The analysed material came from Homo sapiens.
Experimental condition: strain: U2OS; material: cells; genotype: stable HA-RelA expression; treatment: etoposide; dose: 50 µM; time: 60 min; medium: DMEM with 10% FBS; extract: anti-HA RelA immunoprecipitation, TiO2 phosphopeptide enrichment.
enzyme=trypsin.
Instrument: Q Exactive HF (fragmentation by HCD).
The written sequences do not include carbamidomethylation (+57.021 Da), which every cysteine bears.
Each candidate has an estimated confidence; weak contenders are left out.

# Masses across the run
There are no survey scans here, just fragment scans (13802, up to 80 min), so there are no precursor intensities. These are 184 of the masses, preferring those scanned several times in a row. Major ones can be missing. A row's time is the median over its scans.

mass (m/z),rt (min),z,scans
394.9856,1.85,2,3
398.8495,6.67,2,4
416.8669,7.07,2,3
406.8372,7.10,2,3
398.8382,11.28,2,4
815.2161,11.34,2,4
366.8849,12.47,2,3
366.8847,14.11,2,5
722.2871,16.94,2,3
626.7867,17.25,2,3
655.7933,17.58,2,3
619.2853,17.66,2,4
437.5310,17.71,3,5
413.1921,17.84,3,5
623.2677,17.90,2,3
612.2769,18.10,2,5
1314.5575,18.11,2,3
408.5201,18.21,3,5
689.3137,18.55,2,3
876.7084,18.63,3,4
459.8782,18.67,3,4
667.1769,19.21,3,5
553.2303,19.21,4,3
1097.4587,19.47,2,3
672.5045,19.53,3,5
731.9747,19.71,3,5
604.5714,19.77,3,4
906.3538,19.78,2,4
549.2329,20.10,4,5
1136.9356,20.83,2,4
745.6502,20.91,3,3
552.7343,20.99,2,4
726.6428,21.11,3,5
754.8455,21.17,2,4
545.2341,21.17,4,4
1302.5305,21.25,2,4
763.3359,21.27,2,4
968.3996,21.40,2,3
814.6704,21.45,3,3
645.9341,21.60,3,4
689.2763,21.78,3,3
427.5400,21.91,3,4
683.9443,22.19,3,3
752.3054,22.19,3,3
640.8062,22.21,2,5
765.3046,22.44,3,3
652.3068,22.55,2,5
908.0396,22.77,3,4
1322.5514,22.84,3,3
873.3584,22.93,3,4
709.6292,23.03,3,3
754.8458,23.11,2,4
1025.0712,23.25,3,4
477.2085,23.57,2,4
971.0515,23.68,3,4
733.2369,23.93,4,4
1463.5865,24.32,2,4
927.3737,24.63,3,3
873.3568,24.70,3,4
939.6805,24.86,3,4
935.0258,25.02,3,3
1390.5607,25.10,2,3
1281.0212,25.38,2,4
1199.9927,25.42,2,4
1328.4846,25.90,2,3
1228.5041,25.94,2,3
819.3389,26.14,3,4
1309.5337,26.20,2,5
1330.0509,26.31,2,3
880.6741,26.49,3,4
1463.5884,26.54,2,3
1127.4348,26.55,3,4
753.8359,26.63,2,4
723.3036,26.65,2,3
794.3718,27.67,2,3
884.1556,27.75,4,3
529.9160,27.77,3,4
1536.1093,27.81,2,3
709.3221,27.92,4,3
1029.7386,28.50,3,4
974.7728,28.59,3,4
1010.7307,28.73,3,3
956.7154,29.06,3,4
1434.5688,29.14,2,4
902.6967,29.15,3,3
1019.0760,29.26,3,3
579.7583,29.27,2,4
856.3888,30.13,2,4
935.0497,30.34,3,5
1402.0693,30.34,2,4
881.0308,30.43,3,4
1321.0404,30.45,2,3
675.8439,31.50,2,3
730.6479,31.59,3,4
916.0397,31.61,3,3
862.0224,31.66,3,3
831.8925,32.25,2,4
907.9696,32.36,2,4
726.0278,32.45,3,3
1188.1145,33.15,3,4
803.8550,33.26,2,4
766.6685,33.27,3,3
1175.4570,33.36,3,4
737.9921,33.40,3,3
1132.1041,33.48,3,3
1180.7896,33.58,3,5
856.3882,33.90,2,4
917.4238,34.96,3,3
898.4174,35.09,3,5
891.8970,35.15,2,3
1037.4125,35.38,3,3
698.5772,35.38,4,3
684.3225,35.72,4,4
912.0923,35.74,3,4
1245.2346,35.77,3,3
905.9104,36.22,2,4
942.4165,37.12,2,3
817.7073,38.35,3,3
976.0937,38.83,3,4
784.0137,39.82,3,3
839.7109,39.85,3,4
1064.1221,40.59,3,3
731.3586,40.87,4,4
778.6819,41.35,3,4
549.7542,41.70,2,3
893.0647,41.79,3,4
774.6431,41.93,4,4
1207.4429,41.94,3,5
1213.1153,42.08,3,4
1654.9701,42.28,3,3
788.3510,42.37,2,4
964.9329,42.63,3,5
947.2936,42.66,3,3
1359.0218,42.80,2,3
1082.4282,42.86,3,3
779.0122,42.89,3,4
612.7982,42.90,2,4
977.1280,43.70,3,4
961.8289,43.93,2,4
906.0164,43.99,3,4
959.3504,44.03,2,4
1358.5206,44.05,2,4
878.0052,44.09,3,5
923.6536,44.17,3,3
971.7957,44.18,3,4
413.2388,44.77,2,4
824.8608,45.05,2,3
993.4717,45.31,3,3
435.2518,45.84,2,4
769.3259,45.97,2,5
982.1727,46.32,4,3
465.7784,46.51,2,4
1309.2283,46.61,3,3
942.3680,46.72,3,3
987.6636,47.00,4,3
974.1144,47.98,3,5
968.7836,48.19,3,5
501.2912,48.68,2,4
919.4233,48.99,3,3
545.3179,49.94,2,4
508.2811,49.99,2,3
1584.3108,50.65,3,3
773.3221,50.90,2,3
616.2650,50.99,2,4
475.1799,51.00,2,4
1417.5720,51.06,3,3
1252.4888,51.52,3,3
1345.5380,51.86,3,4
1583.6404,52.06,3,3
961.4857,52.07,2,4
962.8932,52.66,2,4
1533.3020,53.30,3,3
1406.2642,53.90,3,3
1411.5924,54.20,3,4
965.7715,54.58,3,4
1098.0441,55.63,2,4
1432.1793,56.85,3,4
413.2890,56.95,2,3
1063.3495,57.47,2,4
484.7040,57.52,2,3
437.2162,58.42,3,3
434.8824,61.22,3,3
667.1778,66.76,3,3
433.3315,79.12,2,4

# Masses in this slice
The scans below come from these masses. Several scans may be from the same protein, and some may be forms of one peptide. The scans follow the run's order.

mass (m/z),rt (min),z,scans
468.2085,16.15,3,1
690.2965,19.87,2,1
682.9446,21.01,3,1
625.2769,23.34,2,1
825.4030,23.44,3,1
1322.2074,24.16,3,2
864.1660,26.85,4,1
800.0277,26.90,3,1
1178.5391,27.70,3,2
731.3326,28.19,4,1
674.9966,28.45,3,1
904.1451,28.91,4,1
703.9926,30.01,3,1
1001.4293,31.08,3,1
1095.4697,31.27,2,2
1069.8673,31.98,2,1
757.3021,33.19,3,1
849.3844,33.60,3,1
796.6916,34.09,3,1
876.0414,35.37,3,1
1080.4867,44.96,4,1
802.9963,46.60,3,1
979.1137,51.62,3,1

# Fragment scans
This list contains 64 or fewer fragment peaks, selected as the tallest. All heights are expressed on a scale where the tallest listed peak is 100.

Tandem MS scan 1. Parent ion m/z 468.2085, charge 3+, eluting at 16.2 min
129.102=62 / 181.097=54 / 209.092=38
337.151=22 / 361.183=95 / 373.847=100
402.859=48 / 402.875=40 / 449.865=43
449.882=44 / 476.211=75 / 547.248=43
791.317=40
Peptide call: EPQEKEDADGER
Estimated confidence: 0.90
Protein: NF-kappa-B inhibitor epsilon (NFKBIE, O00221)
Assigned peaks:
181.097  y3^2
209.092  b2-H2O
337.151  b3-H2O
361.183  y3
476.211  y4
547.248  y5
791.317  y7

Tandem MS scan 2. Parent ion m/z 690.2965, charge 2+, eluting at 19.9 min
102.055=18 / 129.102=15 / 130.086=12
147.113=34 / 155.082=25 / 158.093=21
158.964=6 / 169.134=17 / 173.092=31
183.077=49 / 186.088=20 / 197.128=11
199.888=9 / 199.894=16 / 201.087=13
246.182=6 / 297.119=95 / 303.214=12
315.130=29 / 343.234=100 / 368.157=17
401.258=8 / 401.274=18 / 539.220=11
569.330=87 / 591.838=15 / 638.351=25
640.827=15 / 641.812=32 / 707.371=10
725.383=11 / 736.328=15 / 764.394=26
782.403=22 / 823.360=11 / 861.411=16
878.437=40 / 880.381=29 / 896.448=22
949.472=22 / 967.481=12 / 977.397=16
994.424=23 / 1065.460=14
Peptide call: EANANGSS(+79.97)PEPVK
Estimated confidence: 0.99
Protein: MAP7 domain-containing protein 1 (MAP7D1, Q3KQU3)
Assigned peaks:
102.055  a1
129.102  y1-H2O
130.086  y1-NH3
147.113  y1
158.093  internal AN-CO
169.134  internal PV-CO
173.092  a2
183.077  b2-H2O
186.088  internal AN
197.128  internal PV
201.087  b2
246.182  y2
297.119  b3-H2O
315.130  b3
343.234  y3
368.157  b4-H2O
539.220  b6-H2O
569.330  y5
638.351  y6-H3PO4
725.383  y7-H3PO4
736.328  y6
782.403  y8-H3PO4
823.360  y7
880.381  y8
896.448  y9-H3PO4
967.481  y10-H3PO4
977.397  y9-NH3
994.424  y9
1065.460  y10

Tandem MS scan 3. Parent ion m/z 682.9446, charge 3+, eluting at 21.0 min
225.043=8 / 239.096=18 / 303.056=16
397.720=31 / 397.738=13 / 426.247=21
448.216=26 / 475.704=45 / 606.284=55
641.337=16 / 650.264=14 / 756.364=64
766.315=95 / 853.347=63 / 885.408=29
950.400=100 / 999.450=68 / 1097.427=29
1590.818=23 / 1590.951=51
Peptide call: RSLS(+79.97)GSADENPSCGTGSER
Estimated confidence: 0.45
Could also be: RS(+79.97)LSGSADENPSCGTGSER (prob. 0.45); RSLSGS(+79.97)ADENPSCGTGSER (prob. 0.05)
Protein: EZH inhibitory protein (EZHIP, Q86X51)
Assigned peaks for the leading candidate:
426.247  b4-H3PO4
448.216  y4
475.704  y9^2
606.284  y6
641.337  b7-H3PO4
650.264  b6-H2O
756.364  b8-H3PO4
766.315  y7
853.347  y8
885.408  b9-H3PO4
950.400  y9
999.450  b10-H3PO4
1097.427  b10

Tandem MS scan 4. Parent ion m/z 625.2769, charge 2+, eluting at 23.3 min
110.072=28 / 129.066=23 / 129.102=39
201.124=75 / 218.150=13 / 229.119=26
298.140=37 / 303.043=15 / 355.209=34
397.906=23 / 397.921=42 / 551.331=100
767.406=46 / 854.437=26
Peptide call: DLS(+79.97)SSEPVHAK
Estimated confidence: 0.98
Protein: Nucleolar complex protein 3 homolog (NOC3L, Q8WTT2)
Assigned peaks:
110.072  Imm-H
129.102  y1-H2O
201.124  a2
218.150  y2
229.119  b2
298.140  b3-H3PO4
355.209  y3
551.331  y5
767.406  y7
854.437  y8

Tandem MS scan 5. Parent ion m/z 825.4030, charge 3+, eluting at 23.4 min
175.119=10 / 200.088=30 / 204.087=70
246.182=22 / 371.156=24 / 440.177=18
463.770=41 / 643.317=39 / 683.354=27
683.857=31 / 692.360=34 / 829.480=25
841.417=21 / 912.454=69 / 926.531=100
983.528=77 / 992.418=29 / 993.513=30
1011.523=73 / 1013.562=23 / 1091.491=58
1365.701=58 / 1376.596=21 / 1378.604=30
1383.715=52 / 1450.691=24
Peptide call: RSSQPSPTAVPAS(+79.97)DSPPTKQEVK
Estimated confidence: 0.60
Could also be: RSSQPSPTAVPASDS(+79.97)PPTKQEVK (prob. 0.15); RSSQPSPT(+79.97)AVPASDSPPTKQEVK (prob. 0.10)
Protein: MAP7 domain-containing protein 1 (MAP7D1, Q3KQU3)
Assigned peaks for the leading candidate:
246.182  y2
463.770  y8^2
643.317  b6
683.354  y13-H3PO4^2
683.857  y13-H3PO4^2 iso1
829.480  y7
841.417  b8
912.454  b9
926.531  y8
983.528  a10
993.513  b10-H2O
1011.523  b10
1013.562  y9
1365.701  y13-H3PO4
1450.691  b15-H3PO4

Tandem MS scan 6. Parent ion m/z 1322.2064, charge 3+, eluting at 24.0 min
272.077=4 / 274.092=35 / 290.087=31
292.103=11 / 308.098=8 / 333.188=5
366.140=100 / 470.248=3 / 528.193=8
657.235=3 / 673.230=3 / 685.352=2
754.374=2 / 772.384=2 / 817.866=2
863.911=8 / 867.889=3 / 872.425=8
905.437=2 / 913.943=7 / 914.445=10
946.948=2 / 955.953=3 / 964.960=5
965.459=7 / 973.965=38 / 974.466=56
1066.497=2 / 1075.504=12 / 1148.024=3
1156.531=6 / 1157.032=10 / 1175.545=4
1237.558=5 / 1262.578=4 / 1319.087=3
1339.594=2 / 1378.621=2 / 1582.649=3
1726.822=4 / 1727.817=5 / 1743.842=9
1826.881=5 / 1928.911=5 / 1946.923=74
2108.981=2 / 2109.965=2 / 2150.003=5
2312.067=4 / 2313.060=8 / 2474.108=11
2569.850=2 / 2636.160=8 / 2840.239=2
Peptide call: unassigned

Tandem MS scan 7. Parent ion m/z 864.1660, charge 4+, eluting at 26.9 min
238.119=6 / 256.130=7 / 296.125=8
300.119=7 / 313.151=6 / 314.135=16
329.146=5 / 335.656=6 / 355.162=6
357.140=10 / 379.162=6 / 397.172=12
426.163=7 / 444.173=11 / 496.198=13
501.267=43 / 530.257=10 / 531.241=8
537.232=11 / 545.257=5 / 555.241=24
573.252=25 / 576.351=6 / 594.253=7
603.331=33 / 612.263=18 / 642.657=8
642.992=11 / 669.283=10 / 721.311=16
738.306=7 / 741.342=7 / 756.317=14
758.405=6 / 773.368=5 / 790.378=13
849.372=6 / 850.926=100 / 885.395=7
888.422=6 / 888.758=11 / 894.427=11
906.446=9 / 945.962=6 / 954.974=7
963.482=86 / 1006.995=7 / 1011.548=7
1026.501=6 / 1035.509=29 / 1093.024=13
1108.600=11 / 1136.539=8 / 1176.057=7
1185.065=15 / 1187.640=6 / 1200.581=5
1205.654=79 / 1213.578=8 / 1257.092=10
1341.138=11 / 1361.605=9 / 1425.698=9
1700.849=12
Peptide call: SLPESTSAPASGPSDGSPQPCTHPPGPVKEPQEK
Estimated confidence: 0.90
Protein: NF-kappa-B inhibitor epsilon (NFKBIE, O00221)
Assigned peaks:
238.119  internal SAP-H2O
256.130  internal SAP
296.125  internal PES-H2O
300.119  internal PSD
313.151  internal SPQ
314.135  internal PES
329.146  internal SGPS
355.162  internal EPQ
357.140  internal GPSD
444.173  internal PSDGS
496.198  internal PCTH
501.267  y4
573.252  internal PESTSA
576.351  internal PPGPVK
603.331  y11^2
642.657  y17^3
642.992  y17^3 iso1
721.311  internal PQPCTH
758.405  y6
773.368  b8
790.378  y22^3
850.926  y15^2
894.427  y26^3
906.446  y16-NH3^2
954.974  y17-NH3^2
963.482  y17^2
1006.995  y18^2
1011.548  y9
1026.501  y19-H2O^2
1035.509  y19^2
1093.024  y20^2
1108.600  y10
1136.539  y21^2
1176.057  y22-H2O^2
1185.065  y22^2
1187.640  y11-H2O
1205.654  y11
1213.578  y23^2
1257.092  y24^2
1341.138  y26^2
1700.849  y15

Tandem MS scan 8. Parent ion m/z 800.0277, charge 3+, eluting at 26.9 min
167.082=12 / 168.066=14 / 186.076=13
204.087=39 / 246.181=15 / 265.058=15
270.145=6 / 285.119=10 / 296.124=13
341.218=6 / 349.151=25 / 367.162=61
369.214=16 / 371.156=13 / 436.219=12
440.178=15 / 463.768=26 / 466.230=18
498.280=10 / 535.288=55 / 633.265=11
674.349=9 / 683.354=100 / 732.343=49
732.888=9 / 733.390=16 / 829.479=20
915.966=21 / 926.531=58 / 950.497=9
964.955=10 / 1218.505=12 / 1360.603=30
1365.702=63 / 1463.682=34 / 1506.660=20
Peptide call: SSQPS(+79.97)PTAVPASDS(+79.97)PPTKQEVK
Estimated confidence: 0.65
Could also be: SS(+79.97)QPSPTAVPASDS(+79.97)PPTKQEVK (prob. 0.10); S(+79.97)SQPSPTAVPASDS(+79.97)PPTKQEVK (prob. 0.10)
Protein: MAP7 domain-containing protein 1 (MAP7D1, Q3KQU3)
Assigned peaks for the leading candidate:
246.181  y2
265.058  internal PS(+79.97)
270.145  internal PTA
285.119  b3-H2O
369.214  internal PTAV
371.156  internal PASD
463.768  y8^2
498.280  y9-H3PO4^2
633.265  internal PS(+79.97)PTAV
683.354  y13-H3PO4^2
732.343  y13^2
732.888  y14-H3PO4^2
733.390  y14-H3PO4^2 iso1
829.479  y7
926.531  y8
1365.702  y13-H3PO4
1463.682  y13

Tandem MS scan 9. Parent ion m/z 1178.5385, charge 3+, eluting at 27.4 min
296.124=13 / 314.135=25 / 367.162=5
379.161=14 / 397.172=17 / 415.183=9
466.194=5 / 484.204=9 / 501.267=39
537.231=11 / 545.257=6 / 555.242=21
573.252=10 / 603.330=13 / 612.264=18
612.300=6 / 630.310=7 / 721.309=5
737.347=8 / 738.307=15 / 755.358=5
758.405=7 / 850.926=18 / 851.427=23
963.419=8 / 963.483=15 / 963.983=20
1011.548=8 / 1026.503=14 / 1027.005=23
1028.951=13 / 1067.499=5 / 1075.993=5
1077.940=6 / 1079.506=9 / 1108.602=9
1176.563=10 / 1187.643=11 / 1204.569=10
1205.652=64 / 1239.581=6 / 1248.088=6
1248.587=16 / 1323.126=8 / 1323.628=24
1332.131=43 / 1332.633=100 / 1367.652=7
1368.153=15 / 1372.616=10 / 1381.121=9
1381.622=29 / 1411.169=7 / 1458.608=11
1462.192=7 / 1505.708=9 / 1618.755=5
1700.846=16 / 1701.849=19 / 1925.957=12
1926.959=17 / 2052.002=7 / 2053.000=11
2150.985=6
Compared with scan 7, the neutral mass is about 79.96 Da heavier. Shared peaks include scan 7's y6, y9, y10, y11, y11^2, y15, y15^2 and y17^2. Moved by the same mass, divided by the ion's charge: that scan's y26^2 to 1381.121.
Peptide call: SLPESTSAPASGPSDGS(+79.97)PQPCTHPPGPVKEPQEK
Estimated confidence: 0.90
Protein: NF-kappa-B inhibitor epsilon (NFKBIE, O00221)
Assigned peaks:
296.124  internal PES-H2O
314.135  internal PES
415.183  internal PEST
484.204  internal EPQE
501.267  y4
573.252  internal PESTSA
603.330  y11^2
612.300  y5-H2O
630.310  y5
721.309  internal PQPCTH
755.358  b8-H2O
758.405  y6
850.926  y15^2
851.427  y15^2 iso1
963.483  y17^2
963.983  y17^2 iso1
1011.548  y9
1026.503  y19-H3PO4^2
1027.005  y19-H3PO4^2 iso1
1067.499  b12-H2O
1108.602  y10
1187.643  y11-H2O
1204.569  y23-H3PO4^2
1205.652  y11
1248.088  y24-H3PO4^2
1248.587  y24-H3PO4^2 iso1
1332.131  y26-H3PO4^2
1332.633  y26-H3PO4^2 iso1
1367.652  y27-H3PO4^2
1368.153  y27-H3PO4^2 iso1
1372.616  y26-NH3^2
1381.121  y26^2
1411.169  y28-H3PO4^2
1700.846  y15
1701.849  y15 iso1
1925.957  y17
1926.959  y17 iso1
2052.002  y19-H3PO4
2053.000  y19-H3PO4 iso1

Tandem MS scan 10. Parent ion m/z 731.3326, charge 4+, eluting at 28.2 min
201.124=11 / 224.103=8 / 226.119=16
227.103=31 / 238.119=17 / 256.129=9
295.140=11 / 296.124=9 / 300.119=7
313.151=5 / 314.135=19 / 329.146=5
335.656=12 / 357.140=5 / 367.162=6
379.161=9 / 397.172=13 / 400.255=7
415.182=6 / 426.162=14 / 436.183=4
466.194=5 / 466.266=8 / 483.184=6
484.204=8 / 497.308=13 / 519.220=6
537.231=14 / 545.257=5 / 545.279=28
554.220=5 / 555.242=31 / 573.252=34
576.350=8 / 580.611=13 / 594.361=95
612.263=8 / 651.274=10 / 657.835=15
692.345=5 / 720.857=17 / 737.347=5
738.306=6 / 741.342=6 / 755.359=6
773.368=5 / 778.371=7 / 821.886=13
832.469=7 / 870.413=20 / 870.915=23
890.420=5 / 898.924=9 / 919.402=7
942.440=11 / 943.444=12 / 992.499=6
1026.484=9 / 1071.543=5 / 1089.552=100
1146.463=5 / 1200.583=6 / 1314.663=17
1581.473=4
Against scan 9, the neutral mass is about 611.29 Da lighter. Moved by the same mass, divided by the ion's charge: scan 9's y9 to 400.255 (y4 here), y10 to 497.308 (y5 here), y11 to 594.361 (y6 here), y15 to 1089.552 (y10 here), y15^2 to 545.279 (y10^2 here).
Peptide call: SLPESTSAPASGPSDGS(+79.97)PQPCTHPPGPVK
Estimated confidence: 0.99
Protein: NF-kappa-B inhibitor epsilon (NFKBIE, O00221)
Assigned peaks:
201.124  b2
226.119  internal PQ
227.103  internal PE
238.119  internal SAP-H2O
256.129  internal SAP
296.124  internal PES-H2O
300.119  internal PSD
313.151  internal PASG
314.135  internal PES
329.146  internal SGPS
357.140  internal GPSD
400.255  y4
415.182  internal PEST
497.308  y5
545.279  y10^2
573.252  internal PESTSA
594.361  y6
657.835  y12^2
692.345  y13-H3PO4^2
720.857  y14-H3PO4^2
741.342  y13^2
755.359  b8-H2O
773.368  b8
778.371  y15-H3PO4^2
821.886  y16-H3PO4^2
832.469  y8
870.413  b9
898.924  y18-H3PO4^2
919.402  y17^2
942.440  y19-H3PO4^2
992.499  y9
1026.484  y21-H3PO4^2
1071.543  y10-H2O
1089.552  y10
1200.583  y11-NH3
1314.663  y12

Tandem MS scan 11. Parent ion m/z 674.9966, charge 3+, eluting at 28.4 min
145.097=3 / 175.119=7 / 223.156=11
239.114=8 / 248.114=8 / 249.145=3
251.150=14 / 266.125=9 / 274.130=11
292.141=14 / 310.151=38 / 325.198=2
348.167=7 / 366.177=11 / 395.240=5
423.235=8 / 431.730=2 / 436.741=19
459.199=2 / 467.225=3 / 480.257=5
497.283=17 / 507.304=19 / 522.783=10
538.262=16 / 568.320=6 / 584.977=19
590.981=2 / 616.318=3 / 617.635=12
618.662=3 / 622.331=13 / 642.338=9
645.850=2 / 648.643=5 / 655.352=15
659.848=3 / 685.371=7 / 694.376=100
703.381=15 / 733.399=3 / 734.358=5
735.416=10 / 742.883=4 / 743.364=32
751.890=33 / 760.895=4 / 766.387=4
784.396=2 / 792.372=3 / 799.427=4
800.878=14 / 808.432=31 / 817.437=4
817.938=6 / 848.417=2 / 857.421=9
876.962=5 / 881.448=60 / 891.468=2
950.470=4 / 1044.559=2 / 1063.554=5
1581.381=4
Peptide call: ATHLDPARLS(+79.97)PESAPGPAR
Estimated confidence: 0.99
Protein: EZH inhibitory protein (EZHIP, Q86X51)
Assigned peaks:
145.097  a2
175.119  y1
223.156  internal HL-CO
239.114  internal TH
249.145  y5^2
251.150  internal HL
292.141  b3-H2O
310.151  b3
325.198  y3-H2O
366.177  internal HLD
395.240  a4
423.235  b4
431.730  b8^2
467.225  internal THLD
480.257  y5-NH3
497.283  y5
522.783  b10-H3PO4^2
538.262  b5
568.320  y6
617.635  y17^3
642.338  prec-H3PO4^3
645.850  y13-H3PO4^2
655.352  y7
694.376  y14-H3PO4^2
734.358  y14-H2O^2
743.364  y14^2
751.890  y15-H3PO4^2
766.387  y8-H2O
784.396  y8
792.372  y15-NH3^2
800.878  y15^2
808.432  y16-H3PO4^2
848.417  y16-H2O^2
857.421  y16^2
876.962  y17-H3PO4^2
881.448  y9
950.470  y10-H3PO4
1044.559  b10-H3PO4
1063.554  y11-H3PO4

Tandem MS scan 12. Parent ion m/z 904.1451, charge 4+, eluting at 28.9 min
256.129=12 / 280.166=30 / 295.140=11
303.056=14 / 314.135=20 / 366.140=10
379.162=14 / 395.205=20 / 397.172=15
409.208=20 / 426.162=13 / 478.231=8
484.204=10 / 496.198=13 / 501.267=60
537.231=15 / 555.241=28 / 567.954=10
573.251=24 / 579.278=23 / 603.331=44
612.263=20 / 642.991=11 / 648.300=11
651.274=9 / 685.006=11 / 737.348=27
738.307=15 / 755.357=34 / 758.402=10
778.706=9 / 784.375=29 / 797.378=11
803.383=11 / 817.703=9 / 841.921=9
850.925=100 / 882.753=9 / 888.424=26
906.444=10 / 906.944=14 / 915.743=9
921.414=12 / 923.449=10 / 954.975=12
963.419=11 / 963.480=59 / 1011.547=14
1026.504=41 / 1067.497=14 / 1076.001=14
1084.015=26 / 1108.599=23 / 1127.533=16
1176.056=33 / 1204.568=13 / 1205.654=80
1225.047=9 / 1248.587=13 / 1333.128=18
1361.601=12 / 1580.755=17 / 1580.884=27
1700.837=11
Peptide call: S(+79.97)LPESTSAPASGPSDGS(+79.97)PQPCTHPPGPVKEPQEK
Estimated confidence: 0.45
Could also be: SLPESTS(+79.97)APASGPSDGS(+79.97)PQPCTHPPGPVKEPQEK (prob. 0.25); SLPES(+79.97)TSAPASGPSDGS(+79.97)PQPCTHPPGPVKEPQEK (prob. 0.10); SLPEST(+79.97)SAPASGPSDGS(+79.97)PQPCTHPPGPVKEPQEK (prob. 0.05)
Protein: NF-kappa-B inhibitor epsilon (NFKBIE, O00221)
Assigned peaks for the leading candidate:
256.129  internal SAP
280.166  b3-H3PO4
314.135  internal PES
409.208  b4-H3PO4
484.204  internal EPQE
496.198  internal PCTH
501.267  y4
573.251  internal PESTSA
603.331  y11^2
755.357  b8-H3PO4
758.402  y6
841.921  y15-H2O^2
850.925  y15^2
906.444  y16-NH3^2
906.944  y16-NH3^2 iso1
923.449  b10-H3PO4
954.975  y17-NH3^2
963.480  y17^2
1011.547  y9
1026.504  y19-H3PO4^2
1067.497  b12-H3PO4
1084.015  y20-H3PO4^2
1108.599  y10
1127.533  y21-H3PO4^2
1176.056  y22-H3PO4^2
1204.568  y23-H3PO4^2
1205.654  y11
1225.047  y22^2
1700.837  y15

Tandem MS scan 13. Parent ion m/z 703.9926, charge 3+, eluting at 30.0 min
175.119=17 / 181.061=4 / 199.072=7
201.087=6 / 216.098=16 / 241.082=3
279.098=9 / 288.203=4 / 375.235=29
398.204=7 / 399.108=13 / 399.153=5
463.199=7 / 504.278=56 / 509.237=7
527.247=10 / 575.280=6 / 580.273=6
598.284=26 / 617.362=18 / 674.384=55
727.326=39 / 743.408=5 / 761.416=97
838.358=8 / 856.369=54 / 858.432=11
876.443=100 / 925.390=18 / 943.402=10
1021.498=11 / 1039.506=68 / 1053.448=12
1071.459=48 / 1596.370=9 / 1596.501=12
Peptide call: KGPDEAEESQYDSGIESLR
Estimated confidence: 0.99
Protein: NF-kappa-B inhibitor epsilon (NFKBIE, O00221)
Assigned peaks:
175.119  y1
201.087  internal EA
216.098  internal SQ
279.098  internal YD
288.203  y2
375.235  y3
398.204  b4
399.153  internal GPDE
463.199  b9-H2O^2
504.278  y4
509.237  b5-H2O
527.247  b5
575.280  y10-H2O^2
580.273  b6-H2O
598.284  b6
617.362  y5
674.384  y6
727.326  b7
743.408  y7-H2O
761.416  y7
838.358  b8-H2O
856.369  b8
858.432  y8-H2O
876.443  y8
925.390  b9-H2O
943.402  b9
1021.498  y9-H2O
1039.506  y9
1053.448  b10-H2O
1071.459  b10

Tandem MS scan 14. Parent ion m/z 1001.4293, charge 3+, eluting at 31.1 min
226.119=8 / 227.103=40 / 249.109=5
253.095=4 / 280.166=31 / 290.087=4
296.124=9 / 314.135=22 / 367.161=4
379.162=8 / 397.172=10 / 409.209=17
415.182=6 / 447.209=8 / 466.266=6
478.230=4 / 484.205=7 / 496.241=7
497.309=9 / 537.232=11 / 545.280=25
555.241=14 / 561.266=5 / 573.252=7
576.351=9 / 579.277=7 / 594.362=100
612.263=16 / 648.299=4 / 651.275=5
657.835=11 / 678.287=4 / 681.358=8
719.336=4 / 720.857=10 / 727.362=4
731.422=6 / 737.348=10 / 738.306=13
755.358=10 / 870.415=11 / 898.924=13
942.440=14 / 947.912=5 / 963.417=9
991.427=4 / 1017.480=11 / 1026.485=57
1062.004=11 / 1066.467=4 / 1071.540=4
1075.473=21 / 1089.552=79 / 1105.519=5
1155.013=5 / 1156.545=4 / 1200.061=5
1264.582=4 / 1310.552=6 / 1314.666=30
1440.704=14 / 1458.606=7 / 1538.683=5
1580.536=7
Against scan 10, the neutral mass is about 79.96 Da heavier. Recurring here: that scan's y5, y6, y10, y10^2, y12 and y12^2.
Peptide call: S(+79.97)LPESTSAPASGPSDGS(+79.97)PQPCTHPPGPVK
Estimated confidence: 0.80
Could also be: SLPES(+79.97)TSAPASGPSDGS(+79.97)PQPCTHPPGPVK (prob. 0.10)
Protein: NF-kappa-B inhibitor epsilon (NFKBIE, O00221)
Assigned peaks for the leading candidate:
226.119  internal PQ
227.103  internal PE
253.095  a2
280.166  b3-H3PO4
296.124  internal PES-H2O
314.135  internal PES
409.209  b4-H3PO4
415.182  internal PEST
496.241  b5-H3PO4
497.309  y5
545.280  y10^2
573.252  internal PESTSA
594.362  y6
657.835  y12^2
720.857  y14-H3PO4^2
731.422  y7
755.358  b8-H3PO4
870.415  y17-H3PO4^2
898.924  y18-H3PO4^2
942.440  y19-H3PO4^2
947.912  y18^2
991.427  y19^2
1026.485  y21-H3PO4^2
1062.004  y22-H3PO4^2
1066.467  y21-H2O^2
1071.540  y10-H2O
1075.473  y21^2
1089.552  y10
1105.519  y23-H3PO4^2
1314.666  y12
1440.704  y14-H3PO4
1538.683  y14

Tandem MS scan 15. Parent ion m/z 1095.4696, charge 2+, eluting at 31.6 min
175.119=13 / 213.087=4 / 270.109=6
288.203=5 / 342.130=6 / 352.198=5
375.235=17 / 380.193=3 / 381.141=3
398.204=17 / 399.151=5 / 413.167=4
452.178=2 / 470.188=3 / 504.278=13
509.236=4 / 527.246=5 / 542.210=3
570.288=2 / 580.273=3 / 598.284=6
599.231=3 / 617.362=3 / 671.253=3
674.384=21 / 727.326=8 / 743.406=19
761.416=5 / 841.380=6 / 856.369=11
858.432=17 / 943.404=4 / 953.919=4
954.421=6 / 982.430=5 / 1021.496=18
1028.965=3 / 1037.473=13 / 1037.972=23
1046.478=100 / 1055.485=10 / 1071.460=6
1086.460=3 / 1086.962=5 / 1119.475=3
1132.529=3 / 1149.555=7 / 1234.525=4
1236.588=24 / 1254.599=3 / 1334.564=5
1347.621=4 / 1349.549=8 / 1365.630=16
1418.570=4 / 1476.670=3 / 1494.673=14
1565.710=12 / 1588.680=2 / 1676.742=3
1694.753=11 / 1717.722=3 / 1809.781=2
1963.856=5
Relative to scan 13, this peptide measures about 79.97 Da heavier. The peaks in common include scan 13's b9, b10, y1, y2, y3, y4, y5 and y6. Shifted by that mass: scan 13's y7 to 841.380, y9 to 1119.475.
Peptide call: KGPDEAEESQYDS(+79.97)GIESLR
Estimated confidence: 0.99
Protein: NF-kappa-B inhibitor epsilon (NFKBIE, O00221)
Assigned peaks:
175.119  y1
213.087  internal PD
270.109  internal GPD
288.203  y2
342.130  internal PDE
375.235  y3
380.193  b4-H2O
398.204  b4
399.151  internal GPDE
413.167  internal PDEA
504.278  y4
509.236  b5-H2O
527.246  b5
542.210  internal PDEAE
570.288  a6
580.273  b6-H2O
598.284  b6
617.362  y5
671.253  internal PDEAEE
674.384  y6
727.326  b7
743.406  y7-H3PO4
841.380  y7
856.369  b8
858.432  y8-H3PO4
943.404  b9
953.919  y17-H3PO4^2
954.421  y17-H3PO4^2 iso1
982.430  y18-H3PO4^2
1021.496  y9-H3PO4
1046.478  prec-H3PO4^2
1071.460  b10
1086.460  prec-H2O^2
1086.962  prec-NH3^2
1119.475  y9
1149.555  y10-H3PO4
1234.525  b11
1236.588  y11-H3PO4
1334.564  y11
1349.549  b12
1365.630  y12-H3PO4
1418.570  b13-H3PO4
1494.673  y13-H3PO4
1565.710  y14-H3PO4
1588.680  b15-H3PO4
1694.753  y15-H3PO4
1717.722  b16-H3PO4
1809.781  y16-H3PO4
1963.856  y18-H3PO4

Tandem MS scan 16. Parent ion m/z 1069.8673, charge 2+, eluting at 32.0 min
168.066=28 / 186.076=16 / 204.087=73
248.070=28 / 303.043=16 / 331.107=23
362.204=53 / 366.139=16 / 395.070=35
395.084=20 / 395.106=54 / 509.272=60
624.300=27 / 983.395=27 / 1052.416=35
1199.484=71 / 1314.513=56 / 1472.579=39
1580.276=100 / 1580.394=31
Peptide call: CSM(+15.99)SSSADFS(+79.97)DEDDFSQK
Estimated confidence: 0.99
Protein: Isoform 6 of Dystonin (DST, Q03001-11)
Assigned peaks:
248.070  b2
331.107  b3-CH4SO
362.204  y3
395.106  b3
509.272  y4
624.300  y5
983.395  y8
1052.416  y9-H3PO4
1199.484  y10-H3PO4
1314.513  y11-H3PO4
1472.579  y13-H3PO4

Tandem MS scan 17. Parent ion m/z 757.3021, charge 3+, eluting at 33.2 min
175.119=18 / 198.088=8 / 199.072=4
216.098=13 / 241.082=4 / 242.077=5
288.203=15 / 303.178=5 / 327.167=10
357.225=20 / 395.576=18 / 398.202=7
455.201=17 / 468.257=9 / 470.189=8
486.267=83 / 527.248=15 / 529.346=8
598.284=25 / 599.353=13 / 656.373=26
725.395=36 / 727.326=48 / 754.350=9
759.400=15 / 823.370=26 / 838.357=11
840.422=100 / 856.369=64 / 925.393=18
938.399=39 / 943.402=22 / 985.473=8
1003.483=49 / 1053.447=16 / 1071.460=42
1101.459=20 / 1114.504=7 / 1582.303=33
Against scan 15, the neutral mass is about 79.96 Da heavier. The peaks in common include that scan's b5, b6, b7, b8, b9, b10, y1 and y2. Shifted by that mass: scan 15's y3 to 455.201, y6 to 754.350.
Peptide call: KGPDEAEESQYDS(+79.97)GIES(+79.97)LR
Estimated confidence: 0.99
Protein: NF-kappa-B inhibitor epsilon (NFKBIE, O00221)
Assigned peaks:
175.119  y1
198.088  internal SQ-H2O
216.098  internal SQ
288.203  y2
357.225  y3-H3PO4
398.202  b4
455.201  y3
486.267  y4-H3PO4
527.248  b5
598.284  b6
599.353  y5-H3PO4
656.373  y6-H3PO4
727.326  b7
754.350  y6
823.370  y7-H3PO4
838.357  b8-H2O
856.369  b8
925.393  b9-H2O
938.399  y8-H3PO4
943.402  b9
1053.447  b10-H2O
1071.460  b10
1101.459  y9-H3PO4

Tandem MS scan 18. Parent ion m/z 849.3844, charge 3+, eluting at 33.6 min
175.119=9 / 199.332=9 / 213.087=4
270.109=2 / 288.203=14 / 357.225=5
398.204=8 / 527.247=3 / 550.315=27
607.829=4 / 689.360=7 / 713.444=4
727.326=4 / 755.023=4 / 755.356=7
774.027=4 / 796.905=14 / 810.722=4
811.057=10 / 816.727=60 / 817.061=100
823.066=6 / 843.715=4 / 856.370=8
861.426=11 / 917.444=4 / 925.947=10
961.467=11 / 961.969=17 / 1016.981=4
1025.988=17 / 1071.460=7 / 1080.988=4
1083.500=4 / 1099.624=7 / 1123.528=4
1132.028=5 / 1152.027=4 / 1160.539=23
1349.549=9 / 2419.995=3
Relative to scan 17, the neutral mass is about 276.25 Da heavier. Shared peaks include that scan's b4, b5, b7, b8, b10, y1 and y2.
Peptide call: KGPDEAEESQYDSGIESLRS(+79.97)LR
Estimated confidence: 0.60
Could also be: KGPDEAEESQYDSGIES(+79.97)LRSLR (prob. 0.35)
Protein: NF-kappa-B inhibitor epsilon (NFKBIE, O00221)
Assigned peaks for the leading candidate:
175.119  y1
213.087  internal PD
270.109  internal GPD
288.203  y2
357.225  y3-H3PO4
398.204  b4
527.247  b5
550.315  y10-H3PO4^2
607.829  y11-H3PO4^2
689.360  y12-H3PO4^2
713.444  y6-H3PO4
727.326  b7
796.905  y14-H3PO4^2
816.727  prec-H3PO4^3
817.061  prec-H3PO4^3 iso1
843.715  prec-NH3^3
856.370  b8
861.426  y15-H3PO4^2
925.947  y16-H3PO4^2
961.467  y17-H3PO4^2
961.969  y17-H3PO4^2 iso1
1025.988  y18-H3PO4^2
1071.460  b10
1080.988  b20-H3PO4^2
1083.500  y19-H3PO4^2
1099.624  y10-H3PO4
1132.028  y20-H3PO4^2
1160.539  y21-H3PO4^2
1349.549  b12

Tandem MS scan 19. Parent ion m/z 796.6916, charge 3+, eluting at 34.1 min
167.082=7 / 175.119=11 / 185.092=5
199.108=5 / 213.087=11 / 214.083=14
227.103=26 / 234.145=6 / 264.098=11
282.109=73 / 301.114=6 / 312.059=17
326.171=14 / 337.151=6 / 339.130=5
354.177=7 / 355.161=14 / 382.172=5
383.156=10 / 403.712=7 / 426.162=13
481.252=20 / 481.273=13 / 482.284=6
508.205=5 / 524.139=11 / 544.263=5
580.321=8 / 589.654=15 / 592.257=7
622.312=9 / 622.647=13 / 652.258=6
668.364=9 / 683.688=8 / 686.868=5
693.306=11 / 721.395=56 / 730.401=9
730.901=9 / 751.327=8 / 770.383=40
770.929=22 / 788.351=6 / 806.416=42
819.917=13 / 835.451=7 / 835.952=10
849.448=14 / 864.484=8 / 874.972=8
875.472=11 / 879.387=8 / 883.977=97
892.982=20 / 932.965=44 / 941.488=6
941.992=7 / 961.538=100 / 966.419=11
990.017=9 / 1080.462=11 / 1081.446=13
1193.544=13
Peptide call: SGS(+79.97)PDPEVPSRAS(+79.97)PPVWHAVR
Estimated confidence: 0.65
Could also be: S(+79.97)GSPDPEVPSRAS(+79.97)PPVWHAVR (prob. 0.15); SGS(+79.97)PDPEVPS(+79.97)RASPPVWHAVR (prob. 0.15)
Protein: EZH inhibitory protein (EZHIP, Q86X51)
Assigned peaks for the leading candidate:
167.082  internal PS-H2O
175.119  y1
185.092  internal PS
199.108  internal PE-CO
213.087  internal PD
214.083  b3-H3PO4
227.103  internal PE
312.059  b3
326.171  y5-NH3^2
426.162  b5-H3PO4
481.273  y8^2
482.284  y4
524.139  b5
652.258  b7-H3PO4
668.364  y5
721.395  y13-H3PO4^2
751.327  b8-H3PO4
770.383  y13^2
770.929  y14-H3PO4^2
819.917  y14^2
835.451  y15-H3PO4^2
835.952  y15-H3PO4^2 iso1
864.484  y7
883.977  y16-H3PO4^2
932.965  y16^2
941.488  y17-H3PO4^2
941.992  y17-H3PO4^2 iso1
961.538  y8
990.017  y18-H3PO4^2

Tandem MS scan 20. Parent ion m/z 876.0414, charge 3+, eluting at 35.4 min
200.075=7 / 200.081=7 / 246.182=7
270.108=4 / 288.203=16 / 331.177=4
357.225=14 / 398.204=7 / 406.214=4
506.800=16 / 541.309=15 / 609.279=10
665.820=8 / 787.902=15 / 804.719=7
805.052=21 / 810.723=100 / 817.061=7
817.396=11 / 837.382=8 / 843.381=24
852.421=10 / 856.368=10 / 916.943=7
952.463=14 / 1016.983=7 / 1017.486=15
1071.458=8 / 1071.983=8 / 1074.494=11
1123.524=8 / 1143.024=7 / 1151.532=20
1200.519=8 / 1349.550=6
Peptide call: KGPDEAEESQYDS(+79.97)GIESLRS(+79.97)LR
Estimated confidence: 0.35
Could also be: KGPDEAEESQYDS(+79.97)GIES(+79.97)LRSLR (prob. 0.35); KGPDEAEESQYDSGIES(+79.97)LRS(+79.97)LR (prob. 0.05)
Protein: NF-kappa-B inhibitor epsilon (NFKBIE, O00221), if the peptide is right
Assigned peaks for the leading candidate:
270.108  internal GPD
288.203  y2
357.225  y3-H3PO4
398.204  b4
406.214  y6^2
506.800  y9-H3PO4^2
843.381  prec-H3PO4^3
856.368  b8
1071.458  b10
1200.519  y21-H3PO4^2
1349.550  b12

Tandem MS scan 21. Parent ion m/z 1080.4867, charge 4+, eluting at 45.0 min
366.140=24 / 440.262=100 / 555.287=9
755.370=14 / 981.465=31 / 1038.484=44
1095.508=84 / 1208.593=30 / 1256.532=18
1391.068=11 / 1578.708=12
Peptide call: EPQEKEDADGERADSTYGSSSLTYTLS(+79.97)LLGGPEAEDPAPR
Estimated confidence: 0.05
Could also be: EPQEKEDADGERADS(+79.97)TYGSSSLTYTLSLLGGPEAEDPAPR (prob. 0.05); EPQEKEDADGERADSTYGSSS(+79.97)LTYTLSLLGGPEAEDPAPR (prob. 0.05); EPQEKEDADGERADSTYGSS(+79.97)SLTYTLSLLGGPEAEDPAPR (prob. 0.05)
Protein: NF-kappa-B inhibitor epsilon (NFKBIE, O00221), if the peptide is right
Assigned peaks for the leading candidate:
440.262  y4
555.287  y5
755.370  y7
981.465  y9
1038.484  y10
1095.508  y11
1208.593  y12

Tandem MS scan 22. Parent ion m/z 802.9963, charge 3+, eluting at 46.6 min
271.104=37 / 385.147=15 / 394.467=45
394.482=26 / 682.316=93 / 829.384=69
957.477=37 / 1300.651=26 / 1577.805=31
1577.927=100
Peptide call: SGSS(+79.97)S(+79.97)PDSEITELKFPSINHD
Estimated confidence: 0.20
Could also be: SGSSS(+79.97)PDS(+79.97)EITELKFPSINHD (prob. 0.20); SGS(+79.97)SS(+79.97)PDSEITELKFPSINHD (prob. 0.15); S(+79.97)GSSS(+79.97)PDSEITELKFPSINHD (prob. 0.10)
Protein: CTP synthase 1 (CTPS1, P17812), if the peptide is right
Assigned peaks for the leading candidate:
271.104  y2
385.147  y3
682.316  y6
829.384  y7
957.477  y8
1300.651  y11

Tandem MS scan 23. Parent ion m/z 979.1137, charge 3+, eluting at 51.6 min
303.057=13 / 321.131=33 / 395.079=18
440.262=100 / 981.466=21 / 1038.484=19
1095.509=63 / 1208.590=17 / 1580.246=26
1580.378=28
Peptide call: ADSTY(+79.97)GSSSLTYTLSLLGGPEAEDPAPR
Estimated confidence: 0.10
Could also be: ADSTYGSSSLTY(+79.97)TLSLLGGPEAEDPAPR (prob. 0.10); ADSTYGSSSLTYTLS(+79.97)LLGGPEAEDPAPR (prob. 0.10); ADS(+79.97)TYGSSSLTYTLSLLGGPEAEDPAPR (prob. 0.05)
Protein: NF-kappa-B inhibitor epsilon (NFKBIE, O00221), if the peptide is right
Assigned peaks for the leading candidate:
440.262  y4
981.466  y9
1038.484  y10
1095.509  y11
1208.590  y12

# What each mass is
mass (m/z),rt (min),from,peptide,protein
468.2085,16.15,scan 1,EPQEKEDADGER,NFKBIE
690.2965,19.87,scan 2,EANANGSS(+79.97)PEPVK,MAP7D1
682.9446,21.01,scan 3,RSLS(+79.97)GSADENPSCGTGSER (site uncertain),EZHIP
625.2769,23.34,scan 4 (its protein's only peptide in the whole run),DLS(+79.97)SSEPVHAK,NOC3L (rests on one peptide)
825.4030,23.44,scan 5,RSSQPSPTAVPAS(+79.97)DSPPTKQEVK (site uncertain),MAP7D1
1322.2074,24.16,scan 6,unassigned,-
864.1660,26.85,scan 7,SLPESTSAPASGPSDGSPQPCTHPPGPVKEPQEK,NFKBIE
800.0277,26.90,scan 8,SSQPS(+79.97)PTAVPASDS(+79.97)PPTKQEVK (site uncertain),MAP7D1
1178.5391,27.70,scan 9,SLPESTSAPASGPSDGS(+79.97)PQPCTHPPGPVKEPQEK,NFKBIE
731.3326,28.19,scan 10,SLPESTSAPASGPSDGS(+79.97)PQPCTHPPGPVK,NFKBIE
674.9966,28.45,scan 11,ATHLDPARLS(+79.97)PESAPGPAR,EZHIP
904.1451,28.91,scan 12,S(+79.97)LPESTSAPASGPSDGS(+79.97)PQPCTHPPGPVKEPQEK (site uncertain),NFKBIE
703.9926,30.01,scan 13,KGPDEAEESQYDSGIESLR,NFKBIE
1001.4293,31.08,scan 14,S(+79.97)LPESTSAPASGPSDGS(+79.97)PQPCTHPPGPVK (site uncertain),NFKBIE
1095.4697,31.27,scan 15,KGPDEAEESQYDS(+79.97)GIESLR,NFKBIE
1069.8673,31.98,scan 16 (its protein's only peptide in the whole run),CSM(+15.99)SSSADFS(+79.97)DEDDFSQK,DST (rests on one peptide)
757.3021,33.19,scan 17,KGPDEAEESQYDS(+79.97)GIES(+79.97)LR,NFKBIE
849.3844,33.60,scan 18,KGPDEAEESQYDSGIESLRS(+79.97)LR (site uncertain),NFKBIE
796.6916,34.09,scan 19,SGS(+79.97)PDPEVPSRAS(+79.97)PPVWHAVR (site uncertain),EZHIP
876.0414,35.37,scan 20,KGPDEAEESQYDS(+79.97)GIESLRS(+79.97)LR (only a guess),"NFKBIE, if the peptide is right"
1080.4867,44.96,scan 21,EPQEKEDADGERADSTYGSSSLTYTLS(+79.97)LLGGPEAEDPAPR (only a guess),"NFKBIE, if the peptide is right"
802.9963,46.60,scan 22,SGSS(+79.97)S(+79.97)PDSEITELKFPSINHD (only a guess),"CTPS1, if the peptide is right"
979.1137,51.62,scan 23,ADSTY(+79.97)GSSSLTYTLSLLGGPEAEDPAPR (only a guess),"NFKBIE, if the peptide is right"

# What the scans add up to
- Scans 1, 7, 9, 10, 12, 13, 14, 15, 17 and 18: 5 peptides of NF-kappa-B inhibitor epsilon (NFKBIE, O00221). These scans cover residues 145-207 of its 500 residues. Scans 20, 21 and 23 may belong here too.
- Scans 2, 5 and 8: 3 peptides of MAP7 domain-containing protein 1 (MAP7D1, Q3KQU3). These scans cover residues 111-133 and 735-747 of its 841 residues.
- Scans 3, 11 and 19: 3 peptides of EZH inhibitory protein (EZHIP, Q86X51). These scans cover residues 250-268, 360-378 and 385-405 of its 503 residues.